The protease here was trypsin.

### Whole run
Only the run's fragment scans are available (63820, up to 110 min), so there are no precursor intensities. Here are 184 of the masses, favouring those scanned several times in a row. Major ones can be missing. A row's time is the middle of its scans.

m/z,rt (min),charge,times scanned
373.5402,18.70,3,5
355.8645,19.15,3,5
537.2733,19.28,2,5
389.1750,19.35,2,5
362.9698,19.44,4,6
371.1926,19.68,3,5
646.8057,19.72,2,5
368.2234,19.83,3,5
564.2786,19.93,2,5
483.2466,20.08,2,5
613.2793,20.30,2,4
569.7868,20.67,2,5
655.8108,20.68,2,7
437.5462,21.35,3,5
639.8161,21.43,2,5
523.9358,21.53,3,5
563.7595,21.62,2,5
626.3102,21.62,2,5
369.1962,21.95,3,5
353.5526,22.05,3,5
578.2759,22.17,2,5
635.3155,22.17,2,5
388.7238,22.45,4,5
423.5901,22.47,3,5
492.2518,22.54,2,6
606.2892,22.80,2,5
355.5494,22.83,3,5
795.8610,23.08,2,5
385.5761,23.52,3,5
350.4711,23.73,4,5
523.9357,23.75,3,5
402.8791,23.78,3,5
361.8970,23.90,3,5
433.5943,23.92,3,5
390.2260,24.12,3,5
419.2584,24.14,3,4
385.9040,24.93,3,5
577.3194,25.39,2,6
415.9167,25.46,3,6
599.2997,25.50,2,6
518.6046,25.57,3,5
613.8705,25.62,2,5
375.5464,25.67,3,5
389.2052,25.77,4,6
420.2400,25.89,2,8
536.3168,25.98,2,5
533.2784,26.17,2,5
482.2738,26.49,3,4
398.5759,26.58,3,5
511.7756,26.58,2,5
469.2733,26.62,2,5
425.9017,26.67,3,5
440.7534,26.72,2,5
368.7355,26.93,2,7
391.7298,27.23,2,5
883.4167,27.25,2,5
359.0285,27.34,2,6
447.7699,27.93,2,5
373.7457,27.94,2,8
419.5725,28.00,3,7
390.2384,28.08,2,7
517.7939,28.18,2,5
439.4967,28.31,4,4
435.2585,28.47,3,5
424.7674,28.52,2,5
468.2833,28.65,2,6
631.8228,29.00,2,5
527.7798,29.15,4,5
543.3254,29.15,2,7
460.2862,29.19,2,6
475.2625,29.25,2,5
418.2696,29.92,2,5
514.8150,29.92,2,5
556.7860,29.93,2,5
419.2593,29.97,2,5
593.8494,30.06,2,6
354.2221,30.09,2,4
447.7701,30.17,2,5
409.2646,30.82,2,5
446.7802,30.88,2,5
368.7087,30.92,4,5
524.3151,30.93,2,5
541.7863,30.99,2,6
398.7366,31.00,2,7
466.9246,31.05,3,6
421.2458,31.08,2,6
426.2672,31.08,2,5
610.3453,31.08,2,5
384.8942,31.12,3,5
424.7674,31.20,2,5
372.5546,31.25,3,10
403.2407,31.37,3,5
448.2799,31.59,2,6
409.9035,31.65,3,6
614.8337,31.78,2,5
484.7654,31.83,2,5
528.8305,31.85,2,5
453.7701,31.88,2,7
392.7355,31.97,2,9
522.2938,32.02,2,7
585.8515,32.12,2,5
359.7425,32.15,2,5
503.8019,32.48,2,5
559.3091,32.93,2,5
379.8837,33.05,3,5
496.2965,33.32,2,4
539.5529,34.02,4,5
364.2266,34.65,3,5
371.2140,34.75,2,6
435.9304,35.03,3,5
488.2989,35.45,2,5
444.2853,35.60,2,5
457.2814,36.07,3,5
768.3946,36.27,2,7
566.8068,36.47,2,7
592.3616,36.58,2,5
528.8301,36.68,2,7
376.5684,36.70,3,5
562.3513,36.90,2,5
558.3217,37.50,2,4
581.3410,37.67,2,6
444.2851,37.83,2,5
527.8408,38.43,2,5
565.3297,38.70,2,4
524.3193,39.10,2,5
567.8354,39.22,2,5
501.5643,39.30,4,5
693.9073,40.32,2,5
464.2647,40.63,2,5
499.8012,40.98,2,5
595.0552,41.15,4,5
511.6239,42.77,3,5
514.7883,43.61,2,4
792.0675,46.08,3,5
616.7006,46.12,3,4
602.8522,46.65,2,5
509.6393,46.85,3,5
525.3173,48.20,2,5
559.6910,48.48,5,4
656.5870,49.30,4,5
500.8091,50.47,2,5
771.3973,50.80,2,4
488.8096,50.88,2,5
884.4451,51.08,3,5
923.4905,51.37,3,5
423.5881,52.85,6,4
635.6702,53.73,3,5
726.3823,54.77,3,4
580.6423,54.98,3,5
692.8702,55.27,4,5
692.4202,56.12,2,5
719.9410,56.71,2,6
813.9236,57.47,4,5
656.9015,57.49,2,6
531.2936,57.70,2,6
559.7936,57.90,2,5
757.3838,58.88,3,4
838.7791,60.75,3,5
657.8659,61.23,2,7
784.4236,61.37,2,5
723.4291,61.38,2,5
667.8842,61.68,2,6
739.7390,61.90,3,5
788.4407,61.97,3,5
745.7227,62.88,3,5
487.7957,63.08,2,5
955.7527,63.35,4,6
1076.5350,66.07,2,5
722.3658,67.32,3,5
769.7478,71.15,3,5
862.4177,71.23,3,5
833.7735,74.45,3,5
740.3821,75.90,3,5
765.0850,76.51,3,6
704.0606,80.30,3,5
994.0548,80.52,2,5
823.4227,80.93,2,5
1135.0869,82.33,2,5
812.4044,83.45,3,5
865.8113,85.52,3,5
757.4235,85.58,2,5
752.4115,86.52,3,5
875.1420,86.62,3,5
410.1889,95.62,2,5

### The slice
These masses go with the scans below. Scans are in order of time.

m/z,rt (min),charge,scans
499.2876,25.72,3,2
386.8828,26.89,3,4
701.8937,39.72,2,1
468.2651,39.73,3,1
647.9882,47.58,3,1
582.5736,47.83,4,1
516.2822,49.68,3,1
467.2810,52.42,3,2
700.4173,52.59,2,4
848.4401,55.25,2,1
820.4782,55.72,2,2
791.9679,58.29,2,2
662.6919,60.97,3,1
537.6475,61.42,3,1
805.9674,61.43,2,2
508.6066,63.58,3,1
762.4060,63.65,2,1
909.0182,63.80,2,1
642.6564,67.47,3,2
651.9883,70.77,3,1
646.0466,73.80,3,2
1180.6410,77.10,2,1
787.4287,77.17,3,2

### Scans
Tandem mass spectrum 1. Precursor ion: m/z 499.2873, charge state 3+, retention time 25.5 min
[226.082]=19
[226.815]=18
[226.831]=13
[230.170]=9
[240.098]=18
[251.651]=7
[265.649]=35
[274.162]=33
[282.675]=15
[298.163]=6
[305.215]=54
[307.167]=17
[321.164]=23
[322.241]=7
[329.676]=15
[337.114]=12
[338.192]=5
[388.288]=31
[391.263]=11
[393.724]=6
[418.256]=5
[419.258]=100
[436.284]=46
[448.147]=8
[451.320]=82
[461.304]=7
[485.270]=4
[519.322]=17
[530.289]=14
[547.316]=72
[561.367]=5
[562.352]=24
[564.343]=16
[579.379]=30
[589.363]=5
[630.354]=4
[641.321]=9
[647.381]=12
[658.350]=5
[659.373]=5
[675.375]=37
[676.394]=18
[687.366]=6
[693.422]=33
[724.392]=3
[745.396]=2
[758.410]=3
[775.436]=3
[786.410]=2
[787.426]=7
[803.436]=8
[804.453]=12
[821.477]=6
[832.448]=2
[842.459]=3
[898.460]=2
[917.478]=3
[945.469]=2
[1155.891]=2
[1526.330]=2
Shortlist:
* [+304.2071]-NQQQNQK[+304.2071] (firm)
Marked peaks: 419.258 (b1) | 451.320 (y1) | 547.316 (b2) | 305.215 (cleaved tag) | 675.375 (b3) | 693.422 (y3) | 579.379 (y2) | 562.352 (y2-NH3) | 676.394 (y3-NH3) | 519.322 (a2) | 530.289 (b2-NH3) | 804.453 (y4-NH3) | 647.381 (a3) | 391.263 (a1) | 803.436 (b4) | 821.477 (y4) | 658.350 (b3-NH3) | 561.367 (y2-H2O) | 917.478 (b5) | 775.436 (a4) | 786.410 (b4-NH3)

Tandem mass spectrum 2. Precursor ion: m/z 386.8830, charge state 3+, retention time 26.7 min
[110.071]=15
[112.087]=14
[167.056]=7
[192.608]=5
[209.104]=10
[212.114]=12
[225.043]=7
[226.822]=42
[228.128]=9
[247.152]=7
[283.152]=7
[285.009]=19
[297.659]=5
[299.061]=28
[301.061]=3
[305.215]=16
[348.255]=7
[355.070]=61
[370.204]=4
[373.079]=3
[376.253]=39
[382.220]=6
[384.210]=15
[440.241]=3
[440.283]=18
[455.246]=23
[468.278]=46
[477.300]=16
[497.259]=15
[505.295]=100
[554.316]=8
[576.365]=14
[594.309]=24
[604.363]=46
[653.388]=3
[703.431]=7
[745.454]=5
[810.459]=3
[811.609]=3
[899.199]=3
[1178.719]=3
Shortlist:
* [+304.2071]-YPPGGHAR (fair)
Marked peaks: 468.278 (b1) | 594.309 (y6) | 440.283 (a1) | 305.215 (cleaved tag) | 497.259 (y5) | 110.071 (immonium H) | 112.087 (immonium R-NH3) | 297.659 (y6++) | 440.241 (y4)

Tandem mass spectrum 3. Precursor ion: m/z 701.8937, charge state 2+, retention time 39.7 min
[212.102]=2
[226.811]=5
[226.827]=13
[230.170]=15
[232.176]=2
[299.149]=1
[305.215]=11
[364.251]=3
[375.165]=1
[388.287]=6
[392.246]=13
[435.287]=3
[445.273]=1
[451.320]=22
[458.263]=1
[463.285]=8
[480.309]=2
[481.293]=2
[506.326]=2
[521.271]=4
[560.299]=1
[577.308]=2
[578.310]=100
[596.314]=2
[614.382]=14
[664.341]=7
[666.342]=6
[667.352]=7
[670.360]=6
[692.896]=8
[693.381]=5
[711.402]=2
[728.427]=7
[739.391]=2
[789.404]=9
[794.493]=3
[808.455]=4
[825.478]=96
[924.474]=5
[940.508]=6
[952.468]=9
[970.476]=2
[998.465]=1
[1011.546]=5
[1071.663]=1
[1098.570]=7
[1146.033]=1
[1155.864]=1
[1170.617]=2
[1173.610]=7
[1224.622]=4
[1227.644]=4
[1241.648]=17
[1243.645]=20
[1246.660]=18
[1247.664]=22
Shortlist:
* [+304.2071]-SADPNYK[+304.2071] (firm)
Marked peaks: 578.310 (b3) | 825.478 (y4) | 451.320 (y1) | 614.382 (y2) | 392.246 (b1) | 305.215 (cleaved tag) | 789.404 (b5) | 952.468 (b6) | 463.285 (b2) | 692.896 (prec-H2O++) | 728.427 (y3) | 940.508 (y5) | 693.381 (prec-NH3++) | 924.474 (a6) | 1011.546 (y6) | 808.455 (y4-NH3) | 435.287 (a2) | 364.251 (a1) | 711.402 (y3-NH3) | 212.102 (internal PN) | 560.299 (b3-H2O) | 375.165 (internal PNY) | 445.273 (b2-H2O)

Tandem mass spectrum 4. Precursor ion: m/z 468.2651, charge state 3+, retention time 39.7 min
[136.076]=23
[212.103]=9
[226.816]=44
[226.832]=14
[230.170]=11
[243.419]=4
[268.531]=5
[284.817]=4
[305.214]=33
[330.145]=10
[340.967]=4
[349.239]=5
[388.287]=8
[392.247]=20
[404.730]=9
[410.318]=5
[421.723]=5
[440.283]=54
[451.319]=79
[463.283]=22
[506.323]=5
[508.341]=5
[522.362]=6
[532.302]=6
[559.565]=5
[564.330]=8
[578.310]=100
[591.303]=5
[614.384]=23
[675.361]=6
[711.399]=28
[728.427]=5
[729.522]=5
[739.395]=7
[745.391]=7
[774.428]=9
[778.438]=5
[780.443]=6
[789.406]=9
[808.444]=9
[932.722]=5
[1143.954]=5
Same neutral mass as scan 3, at another charge and at about the same time. Shared peaks include that scan's b1, b2, b3, b5, y1, y2 and y3.
Shortlist:
* [+304.2071]-SADPNYK[+304.2071] (firm)
Marked peaks: 578.310 (b3) | 451.319 (y1) | 305.214 (cleaved tag) | 711.399 (y3-NH3) | 136.076 (immonium Y) | 614.384 (y2) | 463.283 (b2) | 392.247 (b1) | 404.730 (y4-NH3++) | 789.406 (b5) | 808.444 (y4-NH3) | 212.103 (internal PN) | 675.361 (b4) | 728.427 (y3)

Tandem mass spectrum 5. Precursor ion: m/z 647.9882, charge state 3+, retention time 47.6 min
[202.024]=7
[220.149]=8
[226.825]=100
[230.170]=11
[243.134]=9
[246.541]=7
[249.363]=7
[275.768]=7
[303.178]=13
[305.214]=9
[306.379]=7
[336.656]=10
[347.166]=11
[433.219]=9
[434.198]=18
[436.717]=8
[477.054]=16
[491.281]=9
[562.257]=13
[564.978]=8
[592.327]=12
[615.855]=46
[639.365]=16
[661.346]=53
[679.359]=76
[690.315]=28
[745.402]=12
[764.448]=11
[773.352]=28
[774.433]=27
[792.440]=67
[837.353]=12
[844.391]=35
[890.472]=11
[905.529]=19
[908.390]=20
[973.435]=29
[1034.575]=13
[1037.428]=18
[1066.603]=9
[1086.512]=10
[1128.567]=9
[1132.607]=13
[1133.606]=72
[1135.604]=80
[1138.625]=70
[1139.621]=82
Shortlist:
* [+304.2071]-EGTSIIEAM[+15.9949]QQSGDR (firm)
Marked peaks: 679.359 (b4) | 792.440 (b5) | 661.346 (b4-H2O) | 844.391 (y8-CH4SO) | 973.435 (y9-CH4SO) | 773.352 (y7-CH4SO) | 690.315 (y6) | 774.433 (b5-H2O) | 908.390 (y8) | 905.529 (b6) | 434.198 (y4) | 1037.428 (y9) | 562.257 (y5) | 1034.575 (b7) | 592.327 (b3) | 837.353 (y7) | 347.166 (y3) | 764.448 (a5) | 1086.512 (y10-CH4SO) | 336.656 (y6-H2O++) | 305.214 (cleaved tag) | 491.281 (b2)

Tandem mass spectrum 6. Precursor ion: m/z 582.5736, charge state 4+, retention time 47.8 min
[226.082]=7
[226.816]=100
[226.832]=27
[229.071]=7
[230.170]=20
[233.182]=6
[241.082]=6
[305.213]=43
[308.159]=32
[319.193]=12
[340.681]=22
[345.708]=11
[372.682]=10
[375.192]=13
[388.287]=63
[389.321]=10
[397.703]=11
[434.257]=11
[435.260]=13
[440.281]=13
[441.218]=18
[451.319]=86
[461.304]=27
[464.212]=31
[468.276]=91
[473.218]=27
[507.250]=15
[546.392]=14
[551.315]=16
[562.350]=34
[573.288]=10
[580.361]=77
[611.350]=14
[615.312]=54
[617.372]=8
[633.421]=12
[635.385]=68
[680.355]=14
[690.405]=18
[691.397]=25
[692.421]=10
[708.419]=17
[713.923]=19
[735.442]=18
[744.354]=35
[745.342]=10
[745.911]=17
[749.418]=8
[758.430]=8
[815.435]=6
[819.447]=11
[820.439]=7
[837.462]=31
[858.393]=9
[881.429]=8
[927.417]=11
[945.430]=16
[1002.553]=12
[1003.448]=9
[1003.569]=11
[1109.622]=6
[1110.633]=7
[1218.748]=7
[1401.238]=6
Shortlist:
* [+304.2071]-YM[+15.9949]ENSLK[+304.2071]EQEK[+304.2071] (firm)
Marked peaks: 468.276 (b1) | 451.319 (y1) | 580.361 (y2) | 635.385 (y5++) | 615.312 (b2) | 305.213 (cleaved tag) | 744.354 (b3) | 562.350 (y2-H2O) | 837.462 (y4) | 691.397 (y3-NH3) | 690.405 (y3-H2O) | 735.442 (y7++) | 708.419 (y3) | 745.911 (b7++) | 945.430 (b5) | 551.315 (b2-CH4SO) | 680.355 (b3-CH4SO) | 546.392 (internal LK[+304.2071]) | 440.281 (a1) | 633.421 (internal SLK[+304.2071]) | 819.447 (y4-H2O) | 345.708 (y3-H2O++) | 927.417 (b5-H2O) | 858.393 (b4) | 881.429 (b5-CH4SO) | 820.439 (y4-NH3)

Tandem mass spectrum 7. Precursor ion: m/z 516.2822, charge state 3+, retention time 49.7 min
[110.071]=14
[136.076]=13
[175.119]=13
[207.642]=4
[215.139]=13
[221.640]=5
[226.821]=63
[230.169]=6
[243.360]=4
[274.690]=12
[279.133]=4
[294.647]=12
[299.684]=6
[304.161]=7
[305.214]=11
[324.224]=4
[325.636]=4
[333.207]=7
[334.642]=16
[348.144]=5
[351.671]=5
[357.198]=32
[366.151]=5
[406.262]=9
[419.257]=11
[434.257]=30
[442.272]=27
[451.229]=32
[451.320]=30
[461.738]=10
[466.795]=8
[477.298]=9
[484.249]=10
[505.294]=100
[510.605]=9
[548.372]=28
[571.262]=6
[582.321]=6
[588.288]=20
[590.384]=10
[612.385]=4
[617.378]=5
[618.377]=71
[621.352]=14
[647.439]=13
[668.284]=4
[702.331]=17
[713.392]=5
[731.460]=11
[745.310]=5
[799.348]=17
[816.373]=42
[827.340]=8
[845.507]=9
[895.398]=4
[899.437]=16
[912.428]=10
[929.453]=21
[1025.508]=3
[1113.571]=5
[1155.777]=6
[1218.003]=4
Shortlist:
* [+304.2071]-EAIINNHFER (firm)
Marked peaks: 505.294 (b2) | 618.377 (b3) | 816.373 (y6) | 451.229 (y3) | 434.257 (b1) | 929.453 (y7) | 588.288 (y4) | 702.331 (y5) | 799.348 (y6-NH3) | 110.071 (immonium H) | 175.119 (y1) | 294.647 (y4++) | 731.460 (b4) | 305.214 (cleaved tag) | 912.428 (y7-NH3) | 590.384 (a3) | 845.507 (b5) | 510.605 (prec-NH3+++) | 477.298 (a2) | 406.262 (a1) | 304.161 (y2) | 571.262 (y4-NH3) | 351.671 (y5++) | 366.151 (internal NNH) | 1113.571 (y9) | 1025.508 (y8-NH3)

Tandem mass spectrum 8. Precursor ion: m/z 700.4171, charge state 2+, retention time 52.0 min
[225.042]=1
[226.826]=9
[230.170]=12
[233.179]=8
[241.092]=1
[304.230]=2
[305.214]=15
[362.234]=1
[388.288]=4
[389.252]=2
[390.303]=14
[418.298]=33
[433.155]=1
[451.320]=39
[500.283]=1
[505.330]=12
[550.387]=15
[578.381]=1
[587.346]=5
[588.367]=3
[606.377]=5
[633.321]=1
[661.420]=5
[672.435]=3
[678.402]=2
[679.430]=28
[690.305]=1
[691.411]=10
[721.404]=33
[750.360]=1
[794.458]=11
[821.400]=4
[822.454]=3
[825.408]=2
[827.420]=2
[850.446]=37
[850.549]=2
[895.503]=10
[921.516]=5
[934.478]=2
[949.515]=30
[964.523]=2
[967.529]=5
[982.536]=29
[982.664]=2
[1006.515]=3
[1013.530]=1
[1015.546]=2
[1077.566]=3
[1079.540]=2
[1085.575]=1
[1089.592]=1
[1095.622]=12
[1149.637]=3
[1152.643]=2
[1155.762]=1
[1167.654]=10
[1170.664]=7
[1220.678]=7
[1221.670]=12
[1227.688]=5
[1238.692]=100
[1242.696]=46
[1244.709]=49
Shortlist:
* [+304.2071]-LSTDEVK[+304.2071] (firm)
Marked peaks: 451.320 (y1) | 850.446 (b5) | 418.298 (b1) | 721.404 (b4) | 949.515 (b6) | 982.536 (y6) | 679.430 (y3) | 550.387 (y2) | 305.214 (cleaved tag) | 390.303 (a1) | 505.330 (b2) | 794.458 (y4) | 691.411 (prec-H2O++) | 895.503 (y5) | 661.420 (y3-H2O) | 921.516 (a6) | 606.377 (b3) | 822.454 (a5) | 588.367 (b3-H2O) | 964.523 (y6-H2O) | 433.155 (internal STDE) | 578.381 (a3)

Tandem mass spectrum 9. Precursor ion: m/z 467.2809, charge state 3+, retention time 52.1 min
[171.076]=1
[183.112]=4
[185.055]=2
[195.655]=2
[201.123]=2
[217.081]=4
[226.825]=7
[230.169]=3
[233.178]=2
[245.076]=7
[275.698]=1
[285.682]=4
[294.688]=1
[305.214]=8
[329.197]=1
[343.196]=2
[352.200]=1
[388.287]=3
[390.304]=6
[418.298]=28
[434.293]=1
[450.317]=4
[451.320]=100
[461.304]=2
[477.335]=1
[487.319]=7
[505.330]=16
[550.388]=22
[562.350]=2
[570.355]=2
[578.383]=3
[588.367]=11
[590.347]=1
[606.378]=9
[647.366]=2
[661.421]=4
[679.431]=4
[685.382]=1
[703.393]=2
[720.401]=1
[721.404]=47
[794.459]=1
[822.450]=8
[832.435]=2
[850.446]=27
Same neutral mass as scan 8, at another charge and at about the same time. Shared peaks include that scan's b2, b3, b4, b5, y1, y2, y3 and y4.
Shortlist:
* [+304.2071]-LSTDEVK[+304.2071] (firm)
Marked peaks: 451.320 (y1) | 721.404 (b4) | 418.298 (b1) | 850.446 (b5) | 550.388 (y2) | 505.330 (b2) | 588.367 (b3-H2O) | 606.378 (b3) | 822.450 (a5) | 305.214 (cleaved tag) | 487.319 (b2-H2O) | 245.076 (internal DE) | 390.304 (a1) | 661.421 (y3-H2O) | 679.431 (y3) | 217.081 (internal TD) | 578.383 (a3) | 703.393 (b4-H2O) | 832.435 (b5-H2O) | 275.698 (y2++) | 477.335 (a2) | 794.459 (y4) | 434.293 (y1-NH3)

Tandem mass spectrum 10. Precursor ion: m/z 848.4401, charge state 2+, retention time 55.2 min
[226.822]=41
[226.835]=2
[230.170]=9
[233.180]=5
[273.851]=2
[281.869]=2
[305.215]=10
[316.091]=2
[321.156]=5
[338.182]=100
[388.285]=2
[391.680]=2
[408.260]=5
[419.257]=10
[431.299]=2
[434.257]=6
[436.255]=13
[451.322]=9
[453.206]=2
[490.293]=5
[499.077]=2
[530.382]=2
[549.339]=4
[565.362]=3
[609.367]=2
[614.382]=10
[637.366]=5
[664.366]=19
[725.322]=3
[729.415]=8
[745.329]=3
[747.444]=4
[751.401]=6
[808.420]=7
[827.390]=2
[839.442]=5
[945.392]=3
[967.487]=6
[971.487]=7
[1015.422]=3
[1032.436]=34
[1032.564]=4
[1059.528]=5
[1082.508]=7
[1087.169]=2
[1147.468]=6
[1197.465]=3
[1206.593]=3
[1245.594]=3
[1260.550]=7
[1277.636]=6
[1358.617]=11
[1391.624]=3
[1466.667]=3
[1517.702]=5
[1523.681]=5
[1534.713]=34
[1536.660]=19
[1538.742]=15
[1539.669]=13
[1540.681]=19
Shortlist:
* [+304.2071]-NAFNTDDYK[+304.2071] (good)
Marked peaks: 305.215 (cleaved tag) | 419.257 (b1) | 614.382 (y2) | 451.322 (y1) | 729.415 (y3) | 1082.508 (b7) | 751.401 (b4) | 967.487 (b6) | 1277.636 (y8) | 637.366 (b3) | 839.442 (prec-H2O++) | 490.293 (b2) | 1059.528 (y6) | 1245.594 (b8) | 1206.593 (y7) | 609.367 (a3)
Looks chimeric with: [+304.2071]-MLDSGYNSADYR, 2+, precursor 848.40. Ions: 338.182 (y2) | 453.206 (y3) | 549.339 (b2) | 664.366 (b3) | 725.322 (y6) | 808.420 (b5) | 971.487 (b6) | 1032.436 (y9) | 1147.468 (y10) | 1260.550 (y11) | 1358.617 (b10)

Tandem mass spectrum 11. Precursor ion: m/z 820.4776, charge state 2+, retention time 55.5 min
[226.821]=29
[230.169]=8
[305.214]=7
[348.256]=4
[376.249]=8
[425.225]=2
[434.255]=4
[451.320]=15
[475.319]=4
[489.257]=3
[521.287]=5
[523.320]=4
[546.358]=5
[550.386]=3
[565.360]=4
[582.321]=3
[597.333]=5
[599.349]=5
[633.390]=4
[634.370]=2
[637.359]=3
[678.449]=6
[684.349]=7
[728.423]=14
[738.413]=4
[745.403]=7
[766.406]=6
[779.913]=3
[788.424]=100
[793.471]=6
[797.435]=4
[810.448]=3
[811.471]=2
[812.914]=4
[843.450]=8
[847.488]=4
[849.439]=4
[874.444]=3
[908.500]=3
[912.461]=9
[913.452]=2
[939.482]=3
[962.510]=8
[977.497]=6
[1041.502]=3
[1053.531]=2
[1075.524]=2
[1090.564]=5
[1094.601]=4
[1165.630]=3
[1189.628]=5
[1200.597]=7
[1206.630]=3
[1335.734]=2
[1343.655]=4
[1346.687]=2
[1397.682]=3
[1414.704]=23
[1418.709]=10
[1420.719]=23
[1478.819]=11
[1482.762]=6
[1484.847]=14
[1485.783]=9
Shortlist:
* [+304.2071]-GIASVDDQVK[+304.2071] (firm)
Marked peaks: 451.320 (y1) | 962.510 (b7) | 305.214 (cleaved tag) | 678.449 (y3) | 793.471 (y4) | 1090.564 (b8) | 546.358 (b3) | 1189.628 (b9) | 475.319 (b2) | 847.488 (b6) | 1094.601 (y7) | 633.390 (b4) | 908.500 (y5) | 550.386 (y2) | 1165.630 (y8) | 811.471 (prec-H2O++)

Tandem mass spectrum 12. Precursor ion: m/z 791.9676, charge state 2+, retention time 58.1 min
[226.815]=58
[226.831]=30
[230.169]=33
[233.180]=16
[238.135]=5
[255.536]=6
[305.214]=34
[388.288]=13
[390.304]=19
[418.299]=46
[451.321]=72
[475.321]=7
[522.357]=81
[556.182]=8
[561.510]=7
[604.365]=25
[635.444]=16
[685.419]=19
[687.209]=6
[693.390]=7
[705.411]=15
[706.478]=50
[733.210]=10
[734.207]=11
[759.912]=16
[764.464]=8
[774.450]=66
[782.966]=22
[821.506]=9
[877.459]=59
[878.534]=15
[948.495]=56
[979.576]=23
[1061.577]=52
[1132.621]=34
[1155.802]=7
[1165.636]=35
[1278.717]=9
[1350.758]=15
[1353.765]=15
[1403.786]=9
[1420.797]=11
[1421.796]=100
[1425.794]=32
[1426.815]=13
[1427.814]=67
Shortlist:
* [+304.2071]-LGETGDAIAK[+304.2071] (firm)
Marked peaks: 522.357 (y2) | 451.321 (y1) | 877.459 (b6) | 948.495 (b7) | 1061.577 (b8) | 706.478 (y4) | 418.299 (b1) | 1165.636 (y9) | 305.214 (cleaved tag) | 1132.621 (b9) | 604.365 (b3) | 979.576 (y7) | 782.966 (prec-H2O++) | 390.304 (a1) | 635.444 (y3) | 705.411 (b4) | 878.534 (y6) | 821.506 (y5) | 475.321 (b2)

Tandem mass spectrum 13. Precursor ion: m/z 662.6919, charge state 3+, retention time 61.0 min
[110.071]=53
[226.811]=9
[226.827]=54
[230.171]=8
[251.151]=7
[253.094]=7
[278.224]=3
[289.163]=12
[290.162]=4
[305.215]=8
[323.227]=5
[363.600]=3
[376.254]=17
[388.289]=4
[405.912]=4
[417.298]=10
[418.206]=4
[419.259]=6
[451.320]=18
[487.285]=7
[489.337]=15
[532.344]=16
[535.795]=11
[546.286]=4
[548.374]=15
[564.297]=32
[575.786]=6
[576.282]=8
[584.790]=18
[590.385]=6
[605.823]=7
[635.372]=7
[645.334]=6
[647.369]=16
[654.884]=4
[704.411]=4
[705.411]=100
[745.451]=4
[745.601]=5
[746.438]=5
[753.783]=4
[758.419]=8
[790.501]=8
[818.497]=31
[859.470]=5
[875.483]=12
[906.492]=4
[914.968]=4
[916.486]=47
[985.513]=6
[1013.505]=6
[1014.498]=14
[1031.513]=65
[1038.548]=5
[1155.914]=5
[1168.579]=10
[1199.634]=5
Shortlist:
* [+304.2071]-AITDLHN[+0.9840]GTLNIENR (firm)
Marked peaks: 705.411 (b4) | 1031.513 (y9) | 110.071 (immonium H) | 916.486 (y8) | 818.497 (b5) | 584.790 (y10++) | 376.254 (b1) | 489.337 (b2) | 1014.498 (y9-NH3) | 289.163 (y2) | 535.795 (b7++) | 1168.579 (y10) | 576.282 (y10-NH3++) | 790.501 (a5) | 305.215 (cleaved tag) | 758.419 (y6) | 605.823 (b9-H2O++) | 253.094 (internal HN[+0.9840]) | 251.151 (internal LH) | 590.385 (b3) | 1013.505 (y9-H2O) | 575.786 (y10-H2O++) | 645.334 (y5) | 859.470 (y7) | 418.206 (y3)

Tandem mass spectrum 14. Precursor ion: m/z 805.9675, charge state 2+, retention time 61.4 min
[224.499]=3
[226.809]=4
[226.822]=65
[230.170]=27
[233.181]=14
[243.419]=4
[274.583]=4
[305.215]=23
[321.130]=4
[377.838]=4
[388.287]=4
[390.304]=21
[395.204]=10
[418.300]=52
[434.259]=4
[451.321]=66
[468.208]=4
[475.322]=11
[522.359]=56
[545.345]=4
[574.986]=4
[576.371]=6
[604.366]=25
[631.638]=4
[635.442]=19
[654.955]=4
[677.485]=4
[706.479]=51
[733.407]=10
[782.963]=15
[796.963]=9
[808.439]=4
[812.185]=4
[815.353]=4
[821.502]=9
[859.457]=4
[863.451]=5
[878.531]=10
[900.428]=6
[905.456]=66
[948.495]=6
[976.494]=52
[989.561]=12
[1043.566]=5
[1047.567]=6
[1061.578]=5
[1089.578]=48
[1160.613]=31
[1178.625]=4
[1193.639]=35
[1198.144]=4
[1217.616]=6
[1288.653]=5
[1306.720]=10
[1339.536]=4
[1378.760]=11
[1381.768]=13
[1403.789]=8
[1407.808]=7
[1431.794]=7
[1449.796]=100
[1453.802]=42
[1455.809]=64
Against scan 12, this peptide measures about 28.00 Da heavier. Shared peaks include that scan's b2, b3, y1, y2, y3, y4, y5 and y6. Moved by the same mass: scan 12's b4 to 733.407, b6 to 905.456, b7 to 976.494, b8 to 1089.578, b9 to 1160.613.
Shortlist:
* [+304.2071]-LGET[+27.9949]GDAIAK[+304.2071] (good)
Marked peaks: 451.321 (y1) | 905.456 (b6) | 522.359 (y2) | 976.494 (b7) | 418.300 (b1) | 706.479 (y4) | 1089.578 (b8) | 1193.639 (y9) | 1160.613 (b9) | 604.366 (b3) | 305.215 (cleaved tag) | 390.304 (a1) | 635.442 (y3) | 989.561 (y7-H2O) | 475.322 (b2) | 733.407 (b4) | 878.531 (y6) | 821.502 (y5) | 796.963 (prec-H2O++) | 576.371 (a3) | 948.495 (a7) | 1061.578 (a8)

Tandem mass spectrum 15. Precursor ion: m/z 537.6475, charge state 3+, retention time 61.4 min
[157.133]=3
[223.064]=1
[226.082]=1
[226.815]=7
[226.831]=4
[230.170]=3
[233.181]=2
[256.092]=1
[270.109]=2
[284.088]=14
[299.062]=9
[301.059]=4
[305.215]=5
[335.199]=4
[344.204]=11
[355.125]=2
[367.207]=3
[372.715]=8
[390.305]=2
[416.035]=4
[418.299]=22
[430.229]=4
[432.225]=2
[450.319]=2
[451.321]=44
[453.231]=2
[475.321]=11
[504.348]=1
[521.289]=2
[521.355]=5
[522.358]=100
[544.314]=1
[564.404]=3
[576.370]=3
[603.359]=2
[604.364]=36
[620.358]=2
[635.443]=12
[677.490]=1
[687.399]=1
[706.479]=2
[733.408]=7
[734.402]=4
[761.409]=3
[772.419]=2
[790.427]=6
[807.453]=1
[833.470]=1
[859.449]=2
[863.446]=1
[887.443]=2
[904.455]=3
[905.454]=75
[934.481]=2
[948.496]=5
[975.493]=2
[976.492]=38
Same neutral mass as scan 14, at another charge and at about the same time. The peaks in common include that scan's b3, b4, b6, b7, y1, y2, y3 and y4.
Shortlist:
* [+304.2071]-LGET[+27.9949]GDAIAK[+304.2071] (good)
Marked peaks: 522.358 (y2) | 905.454 (b6) | 451.321 (y1) | 976.492 (b7) | 604.364 (b3) | 418.299 (b1) | 635.443 (y3) | 475.321 (b2) | 733.408 (b4) | 790.427 (b5) | 948.496 (a7) | 305.215 (cleaved tag) | 576.370 (a3) | 390.305 (a1) | 772.419 (b5-H2O) | 887.443 (b6-H2O) | 706.479 (y4) | 504.348 (y2-H2O)

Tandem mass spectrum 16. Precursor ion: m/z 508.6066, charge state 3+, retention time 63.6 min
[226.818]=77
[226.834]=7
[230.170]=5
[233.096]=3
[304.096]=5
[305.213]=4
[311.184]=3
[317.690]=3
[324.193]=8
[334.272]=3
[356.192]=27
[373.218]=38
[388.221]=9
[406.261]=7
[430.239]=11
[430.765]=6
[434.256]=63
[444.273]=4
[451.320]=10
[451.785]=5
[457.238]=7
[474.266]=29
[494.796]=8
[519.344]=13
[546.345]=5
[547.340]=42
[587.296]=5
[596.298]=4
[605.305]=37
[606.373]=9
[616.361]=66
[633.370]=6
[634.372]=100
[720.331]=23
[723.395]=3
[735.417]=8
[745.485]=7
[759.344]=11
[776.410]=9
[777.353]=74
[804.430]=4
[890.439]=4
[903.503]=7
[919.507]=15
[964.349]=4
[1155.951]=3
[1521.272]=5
Shortlist:
* [+304.2071]-EISIGDMTPTR (firm)
Marked peaks: 634.372 (b3) | 777.353 (y7) | 616.361 (b3-H2O) | 434.256 (b1) | 547.340 (b2) | 373.218 (y3) | 605.305 (y5) | 474.266 (y4) | 356.192 (y3-NH3) | 720.331 (y6) | 919.507 (b6) | 519.344 (a2) | 759.344 (y7-H2O) | 606.373 (a3) | 406.261 (a1) | 457.238 (y4-NH3) | 587.296 (y5-H2O) | 304.096 (internal GDM) | 305.213 (cleaved tag) | 890.439 (y8) | 233.096 (internal MT)

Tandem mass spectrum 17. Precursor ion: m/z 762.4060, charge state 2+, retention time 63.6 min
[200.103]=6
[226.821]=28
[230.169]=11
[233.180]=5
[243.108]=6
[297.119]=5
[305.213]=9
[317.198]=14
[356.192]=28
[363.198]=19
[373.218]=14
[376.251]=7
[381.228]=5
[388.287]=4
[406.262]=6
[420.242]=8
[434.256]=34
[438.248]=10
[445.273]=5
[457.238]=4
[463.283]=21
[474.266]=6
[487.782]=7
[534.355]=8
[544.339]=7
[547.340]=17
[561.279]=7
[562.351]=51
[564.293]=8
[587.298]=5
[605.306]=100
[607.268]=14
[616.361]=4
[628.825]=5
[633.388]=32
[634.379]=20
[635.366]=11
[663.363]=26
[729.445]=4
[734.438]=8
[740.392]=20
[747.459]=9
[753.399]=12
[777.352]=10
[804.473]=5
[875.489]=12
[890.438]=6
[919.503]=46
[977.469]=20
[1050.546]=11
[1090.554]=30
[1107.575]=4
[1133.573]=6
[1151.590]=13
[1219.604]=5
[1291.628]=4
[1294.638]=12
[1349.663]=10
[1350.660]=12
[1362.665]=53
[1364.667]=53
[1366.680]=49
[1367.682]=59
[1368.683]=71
Same neutral mass as scan 16, in a different charge state and at about the same time. Recurring here: scan 16's b1, b2, b6, y3, y4, y5, y7 and y8.
Shortlist:
* [+304.2071]-EISIGDMTPTR (firm)
Marked peaks: 605.306 (y5) | 919.503 (b6) | 434.256 (b1) | 1090.554 (y10) | 356.192 (y3-NH3) | 977.469 (y9) | 547.340 (b2) | 373.218 (y3) | 1151.590 (b8) | 753.399 (prec-H2O++) | 1050.546 (b7) | 777.352 (y7) | 747.459 (b4) | 305.213 (cleaved tag) | 474.266 (y4) | 890.438 (y8) | 1133.573 (b8-H2O) | 406.262 (a1) | 587.298 (y5-H2O) | 804.473 (b5) | 616.361 (b3-H2O) | 729.445 (b4-H2O) | 457.238 (y4-NH3)

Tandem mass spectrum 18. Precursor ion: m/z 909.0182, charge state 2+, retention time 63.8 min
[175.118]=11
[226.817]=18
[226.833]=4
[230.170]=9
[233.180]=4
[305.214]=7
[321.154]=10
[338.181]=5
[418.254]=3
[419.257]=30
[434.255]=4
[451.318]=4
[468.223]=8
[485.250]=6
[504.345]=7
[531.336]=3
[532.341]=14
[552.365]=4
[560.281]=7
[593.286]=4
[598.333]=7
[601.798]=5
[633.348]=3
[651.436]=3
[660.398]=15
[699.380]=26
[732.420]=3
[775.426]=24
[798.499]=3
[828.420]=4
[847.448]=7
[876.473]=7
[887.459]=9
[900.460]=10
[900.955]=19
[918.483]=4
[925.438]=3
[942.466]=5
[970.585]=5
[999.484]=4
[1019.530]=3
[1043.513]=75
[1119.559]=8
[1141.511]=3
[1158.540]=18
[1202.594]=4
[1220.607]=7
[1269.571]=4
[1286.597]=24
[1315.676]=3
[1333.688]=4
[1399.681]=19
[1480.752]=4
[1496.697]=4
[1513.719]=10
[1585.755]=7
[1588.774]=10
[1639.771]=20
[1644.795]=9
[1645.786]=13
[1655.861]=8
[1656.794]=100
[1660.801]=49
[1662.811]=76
Shortlist:
* [+304.2071]-EAGAVDATFVTK[+304.2071] (good)
Marked peaks: 900.460 (b7-H2O) | 305.214 (cleaved tag) | 847.448 (b6) | 970.585 (y6) | 552.365 (y2) | 434.255 (b1) | 918.483 (b7) | 451.318 (y1) | 633.348 (b4) | 732.420 (b5) | 1019.530 (b8) | 798.499 (y4) | 651.436 (y3)
Looks chimeric with: [+304.2071]-NIQDTNETLFYR, 2+, precursor 909.47. Ions: 175.118 (y1) | 338.181 (y2) | 485.250 (y3) | 532.341 (b2) | 598.333 (y4) | 660.398 (b3) | 699.380 (y5) | 775.426 (b4) | 828.420 (y6) | 876.473 (b5) | 942.466 (y7) | 1043.513 (y8) | 1119.559 (b7) | 1158.540 (y9) | 1220.607 (b8) | 1286.597 (y10) | 1333.688 (b9) | 1399.681 (y11) | 1480.752 (b10)

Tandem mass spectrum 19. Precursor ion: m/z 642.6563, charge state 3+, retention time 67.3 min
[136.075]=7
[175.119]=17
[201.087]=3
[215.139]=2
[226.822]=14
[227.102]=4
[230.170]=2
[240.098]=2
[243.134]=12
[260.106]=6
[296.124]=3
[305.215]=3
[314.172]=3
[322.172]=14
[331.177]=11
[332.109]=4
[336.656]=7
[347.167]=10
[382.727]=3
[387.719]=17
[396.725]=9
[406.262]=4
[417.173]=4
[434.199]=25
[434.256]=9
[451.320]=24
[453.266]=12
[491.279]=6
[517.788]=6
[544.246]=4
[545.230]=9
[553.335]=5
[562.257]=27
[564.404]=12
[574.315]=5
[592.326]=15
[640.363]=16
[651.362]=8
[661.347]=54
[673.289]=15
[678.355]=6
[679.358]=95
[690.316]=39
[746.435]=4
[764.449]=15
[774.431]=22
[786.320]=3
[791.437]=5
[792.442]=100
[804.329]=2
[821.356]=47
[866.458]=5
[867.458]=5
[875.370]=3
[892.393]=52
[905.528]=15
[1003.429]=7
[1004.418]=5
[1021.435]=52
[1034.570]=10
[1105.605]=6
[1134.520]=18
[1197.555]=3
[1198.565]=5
Against scan 5, the neutral mass is about 16.00 Da lighter. The peaks in common include scan 5's b4, b5, b6, b7, y3, y4, y5 and y6. Moved by the same mass: that scan's y7 to 821.356, y8 to 892.393, y9 to 1021.435.
Shortlist:
* [+304.2071]-EGTSIIEAMQQSGDR (firm)
Marked peaks: 792.442 (b5) | 679.358 (b4) | 661.347 (b4-H2O) | 892.393 (y8) | 1021.435 (y9) | 821.356 (y7) | 690.316 (y6) | 562.257 (y5) | 434.199 (y4) | 774.431 (b5-H2O) | 1134.520 (y10) | 175.119 (y1) | 673.289 (y6-NH3) | 764.449 (a5) | 592.326 (b3) | 905.528 (b6) | 243.134 (internal IE) | 347.167 (y3) | 1034.570 (b7) | 434.256 (b1) | 545.230 (y5-NH3) | 651.362 (a4) | 1003.429 (y9-H2O) | 336.656 (y6-H2O++) | 260.106 (internal MQ) | 491.279 (b2) | 1105.605 (b8) | 1004.418 (y9-NH3) | 574.315 (b3-H2O) | 544.246 (y5-H2O) | 406.262 (a1) | 417.173 (y4-NH3) | 314.172 (internal IEA) | 875.370 (y8-NH3) | 305.215 (cleaved tag) | 201.087 (internal EA) | 215.139 (internal IE-CO) | 804.329 (y7-NH3)

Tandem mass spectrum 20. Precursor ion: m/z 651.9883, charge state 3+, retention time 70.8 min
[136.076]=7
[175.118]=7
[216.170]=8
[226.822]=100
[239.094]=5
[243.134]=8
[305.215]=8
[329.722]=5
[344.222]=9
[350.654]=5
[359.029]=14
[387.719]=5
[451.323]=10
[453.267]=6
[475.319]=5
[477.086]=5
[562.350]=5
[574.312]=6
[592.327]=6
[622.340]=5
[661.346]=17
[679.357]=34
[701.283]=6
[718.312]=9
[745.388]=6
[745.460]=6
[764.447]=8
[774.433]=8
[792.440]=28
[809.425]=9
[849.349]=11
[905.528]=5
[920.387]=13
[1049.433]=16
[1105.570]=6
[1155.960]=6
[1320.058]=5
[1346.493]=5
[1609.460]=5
Relative to scan 19, the neutral mass is about 28.00 Da heavier. Shared peaks include that scan's b3, b4, b5, b6 and y1. Shifted by that mass: that scan's y6 to 718.312, y7 to 849.349, y8 to 920.387, y9 to 1049.433.
Shortlist:
* [+304.2071]-EGTSIIEAMQQS[+27.9949]GDR (good)
Marked peaks: 679.357 (b4) | 792.440 (b5) | 661.346 (b4-H2O) | 1049.433 (y9) | 920.387 (y8) | 849.349 (y7) | 718.312 (y6) | 305.215 (cleaved tag) | 764.447 (a5) | 774.433 (b5-H2O) | 175.118 (y1) | 701.283 (y6-NH3) | 592.327 (b3) | 574.312 (b3-H2O) | 905.528 (b6) | 350.654 (y6-H2O++)

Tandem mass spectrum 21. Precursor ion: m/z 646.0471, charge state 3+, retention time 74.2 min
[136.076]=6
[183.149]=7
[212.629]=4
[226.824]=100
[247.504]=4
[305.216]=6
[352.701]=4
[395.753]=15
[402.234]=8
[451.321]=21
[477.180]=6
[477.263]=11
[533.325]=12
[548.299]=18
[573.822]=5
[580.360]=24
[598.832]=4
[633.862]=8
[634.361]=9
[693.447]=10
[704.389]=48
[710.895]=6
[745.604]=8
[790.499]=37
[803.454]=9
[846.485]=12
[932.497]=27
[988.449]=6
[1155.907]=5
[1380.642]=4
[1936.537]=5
Shortlist:
* [+304.2071]-GN[+0.9840]AVGVELTPLEK[+304.2071] (firm)
Marked peaks: 704.389 (b5) | 790.499 (y4) | 932.497 (b7) | 580.360 (y2) | 451.321 (y1) | 548.299 (b3) | 395.753 (y4++) | 477.263 (b2) | 693.447 (y3) | 803.454 (b6) | 305.216 (cleaved tag)

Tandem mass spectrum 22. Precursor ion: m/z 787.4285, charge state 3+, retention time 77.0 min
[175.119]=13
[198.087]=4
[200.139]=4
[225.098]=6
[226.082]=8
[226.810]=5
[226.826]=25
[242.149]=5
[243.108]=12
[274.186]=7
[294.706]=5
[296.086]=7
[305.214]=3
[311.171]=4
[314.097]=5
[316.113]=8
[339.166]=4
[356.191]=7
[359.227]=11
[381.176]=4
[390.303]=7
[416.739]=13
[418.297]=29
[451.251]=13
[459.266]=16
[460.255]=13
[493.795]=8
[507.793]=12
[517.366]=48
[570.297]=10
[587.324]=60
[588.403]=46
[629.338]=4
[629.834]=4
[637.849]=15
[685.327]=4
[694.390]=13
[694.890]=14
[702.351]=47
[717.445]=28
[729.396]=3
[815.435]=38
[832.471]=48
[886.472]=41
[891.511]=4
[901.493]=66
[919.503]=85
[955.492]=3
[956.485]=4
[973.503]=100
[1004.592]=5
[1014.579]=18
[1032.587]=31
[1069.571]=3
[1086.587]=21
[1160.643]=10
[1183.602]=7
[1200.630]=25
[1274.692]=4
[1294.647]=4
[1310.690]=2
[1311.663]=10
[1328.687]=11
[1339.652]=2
Shortlist:
* [+304.2071]-IVAEDSIQNLSALDQGQVR (firm)
Marked peaks: 973.503 (y9) | 919.503 (b6) | 901.493 (b6-H2O) | 587.324 (y5) | 832.471 (b5) | 517.366 (b2) | 702.351 (y6) | 588.403 (b3) | 886.472 (y8) | 815.435 (y7) | 1032.587 (b7) | 418.297 (b1) | 717.445 (b4) | 1200.630 (y11) | 1086.587 (y10) | 1014.579 (b7-H2O) | 459.266 (y4) | 175.119 (y1) | 243.108 (internal QN) | 1328.687 (y12) | 1311.663 (y12-NH3) | 570.297 (y5-NH3) | 1160.643 (b8) | 316.113 (internal AED) | 390.303 (a1) | 274.186 (y2) | 356.191 (internal IQN) | 1183.602 (y11-NH3) | 1004.592 (a7) | 242.149 (internal IQ) | 685.327 (y6-NH3) | 956.485 (y9-NH3) | 1274.692 (b9) | 891.511 (a6) | 305.214 (cleaved tag) | 955.492 (y9-H2O)

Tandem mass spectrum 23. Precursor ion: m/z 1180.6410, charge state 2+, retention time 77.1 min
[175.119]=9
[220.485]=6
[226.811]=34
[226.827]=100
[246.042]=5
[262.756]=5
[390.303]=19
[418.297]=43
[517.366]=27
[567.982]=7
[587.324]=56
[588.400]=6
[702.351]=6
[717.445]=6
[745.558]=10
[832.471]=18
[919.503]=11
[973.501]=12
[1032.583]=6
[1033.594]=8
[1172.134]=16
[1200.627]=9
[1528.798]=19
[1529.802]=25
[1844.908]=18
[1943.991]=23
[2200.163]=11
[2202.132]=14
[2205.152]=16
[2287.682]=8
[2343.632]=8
Same neutral mass as scan 22, at another charge and at about the same time. The peaks in common include that scan's b5, b6, b7, y1, y5, y6, y9 and y11.
Shortlist:
* [+304.2071]-IVAEDSIQNLSALDQGQVR (firm)
Marked peaks: 587.324 (y5) | 418.297 (b1) | 517.366 (b2) | 1529.802 (y14 isotope) | 1528.798 (y14) | 390.303 (a1) | 832.471 (b5) | 1172.134 (prec-NH3++) | 973.501 (y9) | 919.503 (b6) | 175.119 (y1) | 1200.627 (y11) | 717.445 (b4) | 1032.583 (b7) | 588.400 (b3) | 702.351 (y6)

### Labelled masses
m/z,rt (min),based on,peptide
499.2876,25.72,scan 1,[+304.2071]-NQQQNQK[+304.2071]
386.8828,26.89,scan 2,[+304.2071]-YPPGGHAR (uncertain)
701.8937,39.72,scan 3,[+304.2071]-SADPNYK[+304.2071]
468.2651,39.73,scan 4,[+304.2071]-SADPNYK[+304.2071]
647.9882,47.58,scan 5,[+304.2071]-EGTSIIEAM[+15.9949]QQSGDR
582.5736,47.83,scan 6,[+304.2071]-YM[+15.9949]ENSLK[+304.2071]EQEK[+304.2071]
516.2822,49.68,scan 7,[+304.2071]-EAIINNHFER
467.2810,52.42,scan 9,[+304.2071]-LSTDEVK[+304.2071]
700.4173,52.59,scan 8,[+304.2071]-LSTDEVK[+304.2071]
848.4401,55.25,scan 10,[+304.2071]-NAFNTDDYK[+304.2071]
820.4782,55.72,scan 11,[+304.2071]-GIASVDDQVK[+304.2071]
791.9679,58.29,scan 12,[+304.2071]-LGETGDAIAK[+304.2071]
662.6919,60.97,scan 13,[+304.2071]-AITDLHN[+0.9840]GTLNIENR
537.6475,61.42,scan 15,[+304.2071]-LGET[+27.9949]GDAIAK[+304.2071]
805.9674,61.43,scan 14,[+304.2071]-LGET[+27.9949]GDAIAK[+304.2071]
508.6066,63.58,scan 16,[+304.2071]-EISIGDMTPTR
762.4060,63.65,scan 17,[+304.2071]-EISIGDMTPTR
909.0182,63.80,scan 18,[+304.2071]-EAGAVDATFVTK[+304.2071]
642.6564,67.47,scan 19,[+304.2071]-EGTSIIEAMQQSGDR
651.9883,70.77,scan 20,[+304.2071]-EGTSIIEAMQQS[+27.9949]GDR
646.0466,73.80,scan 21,[+304.2071]-GN[+0.9840]AVGVELTPLEK[+304.2071]
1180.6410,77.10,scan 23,[+304.2071]-IVAEDSIQNLSALDQGQVR
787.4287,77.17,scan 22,[+304.2071]-IVAEDSIQNLSALDQGQVR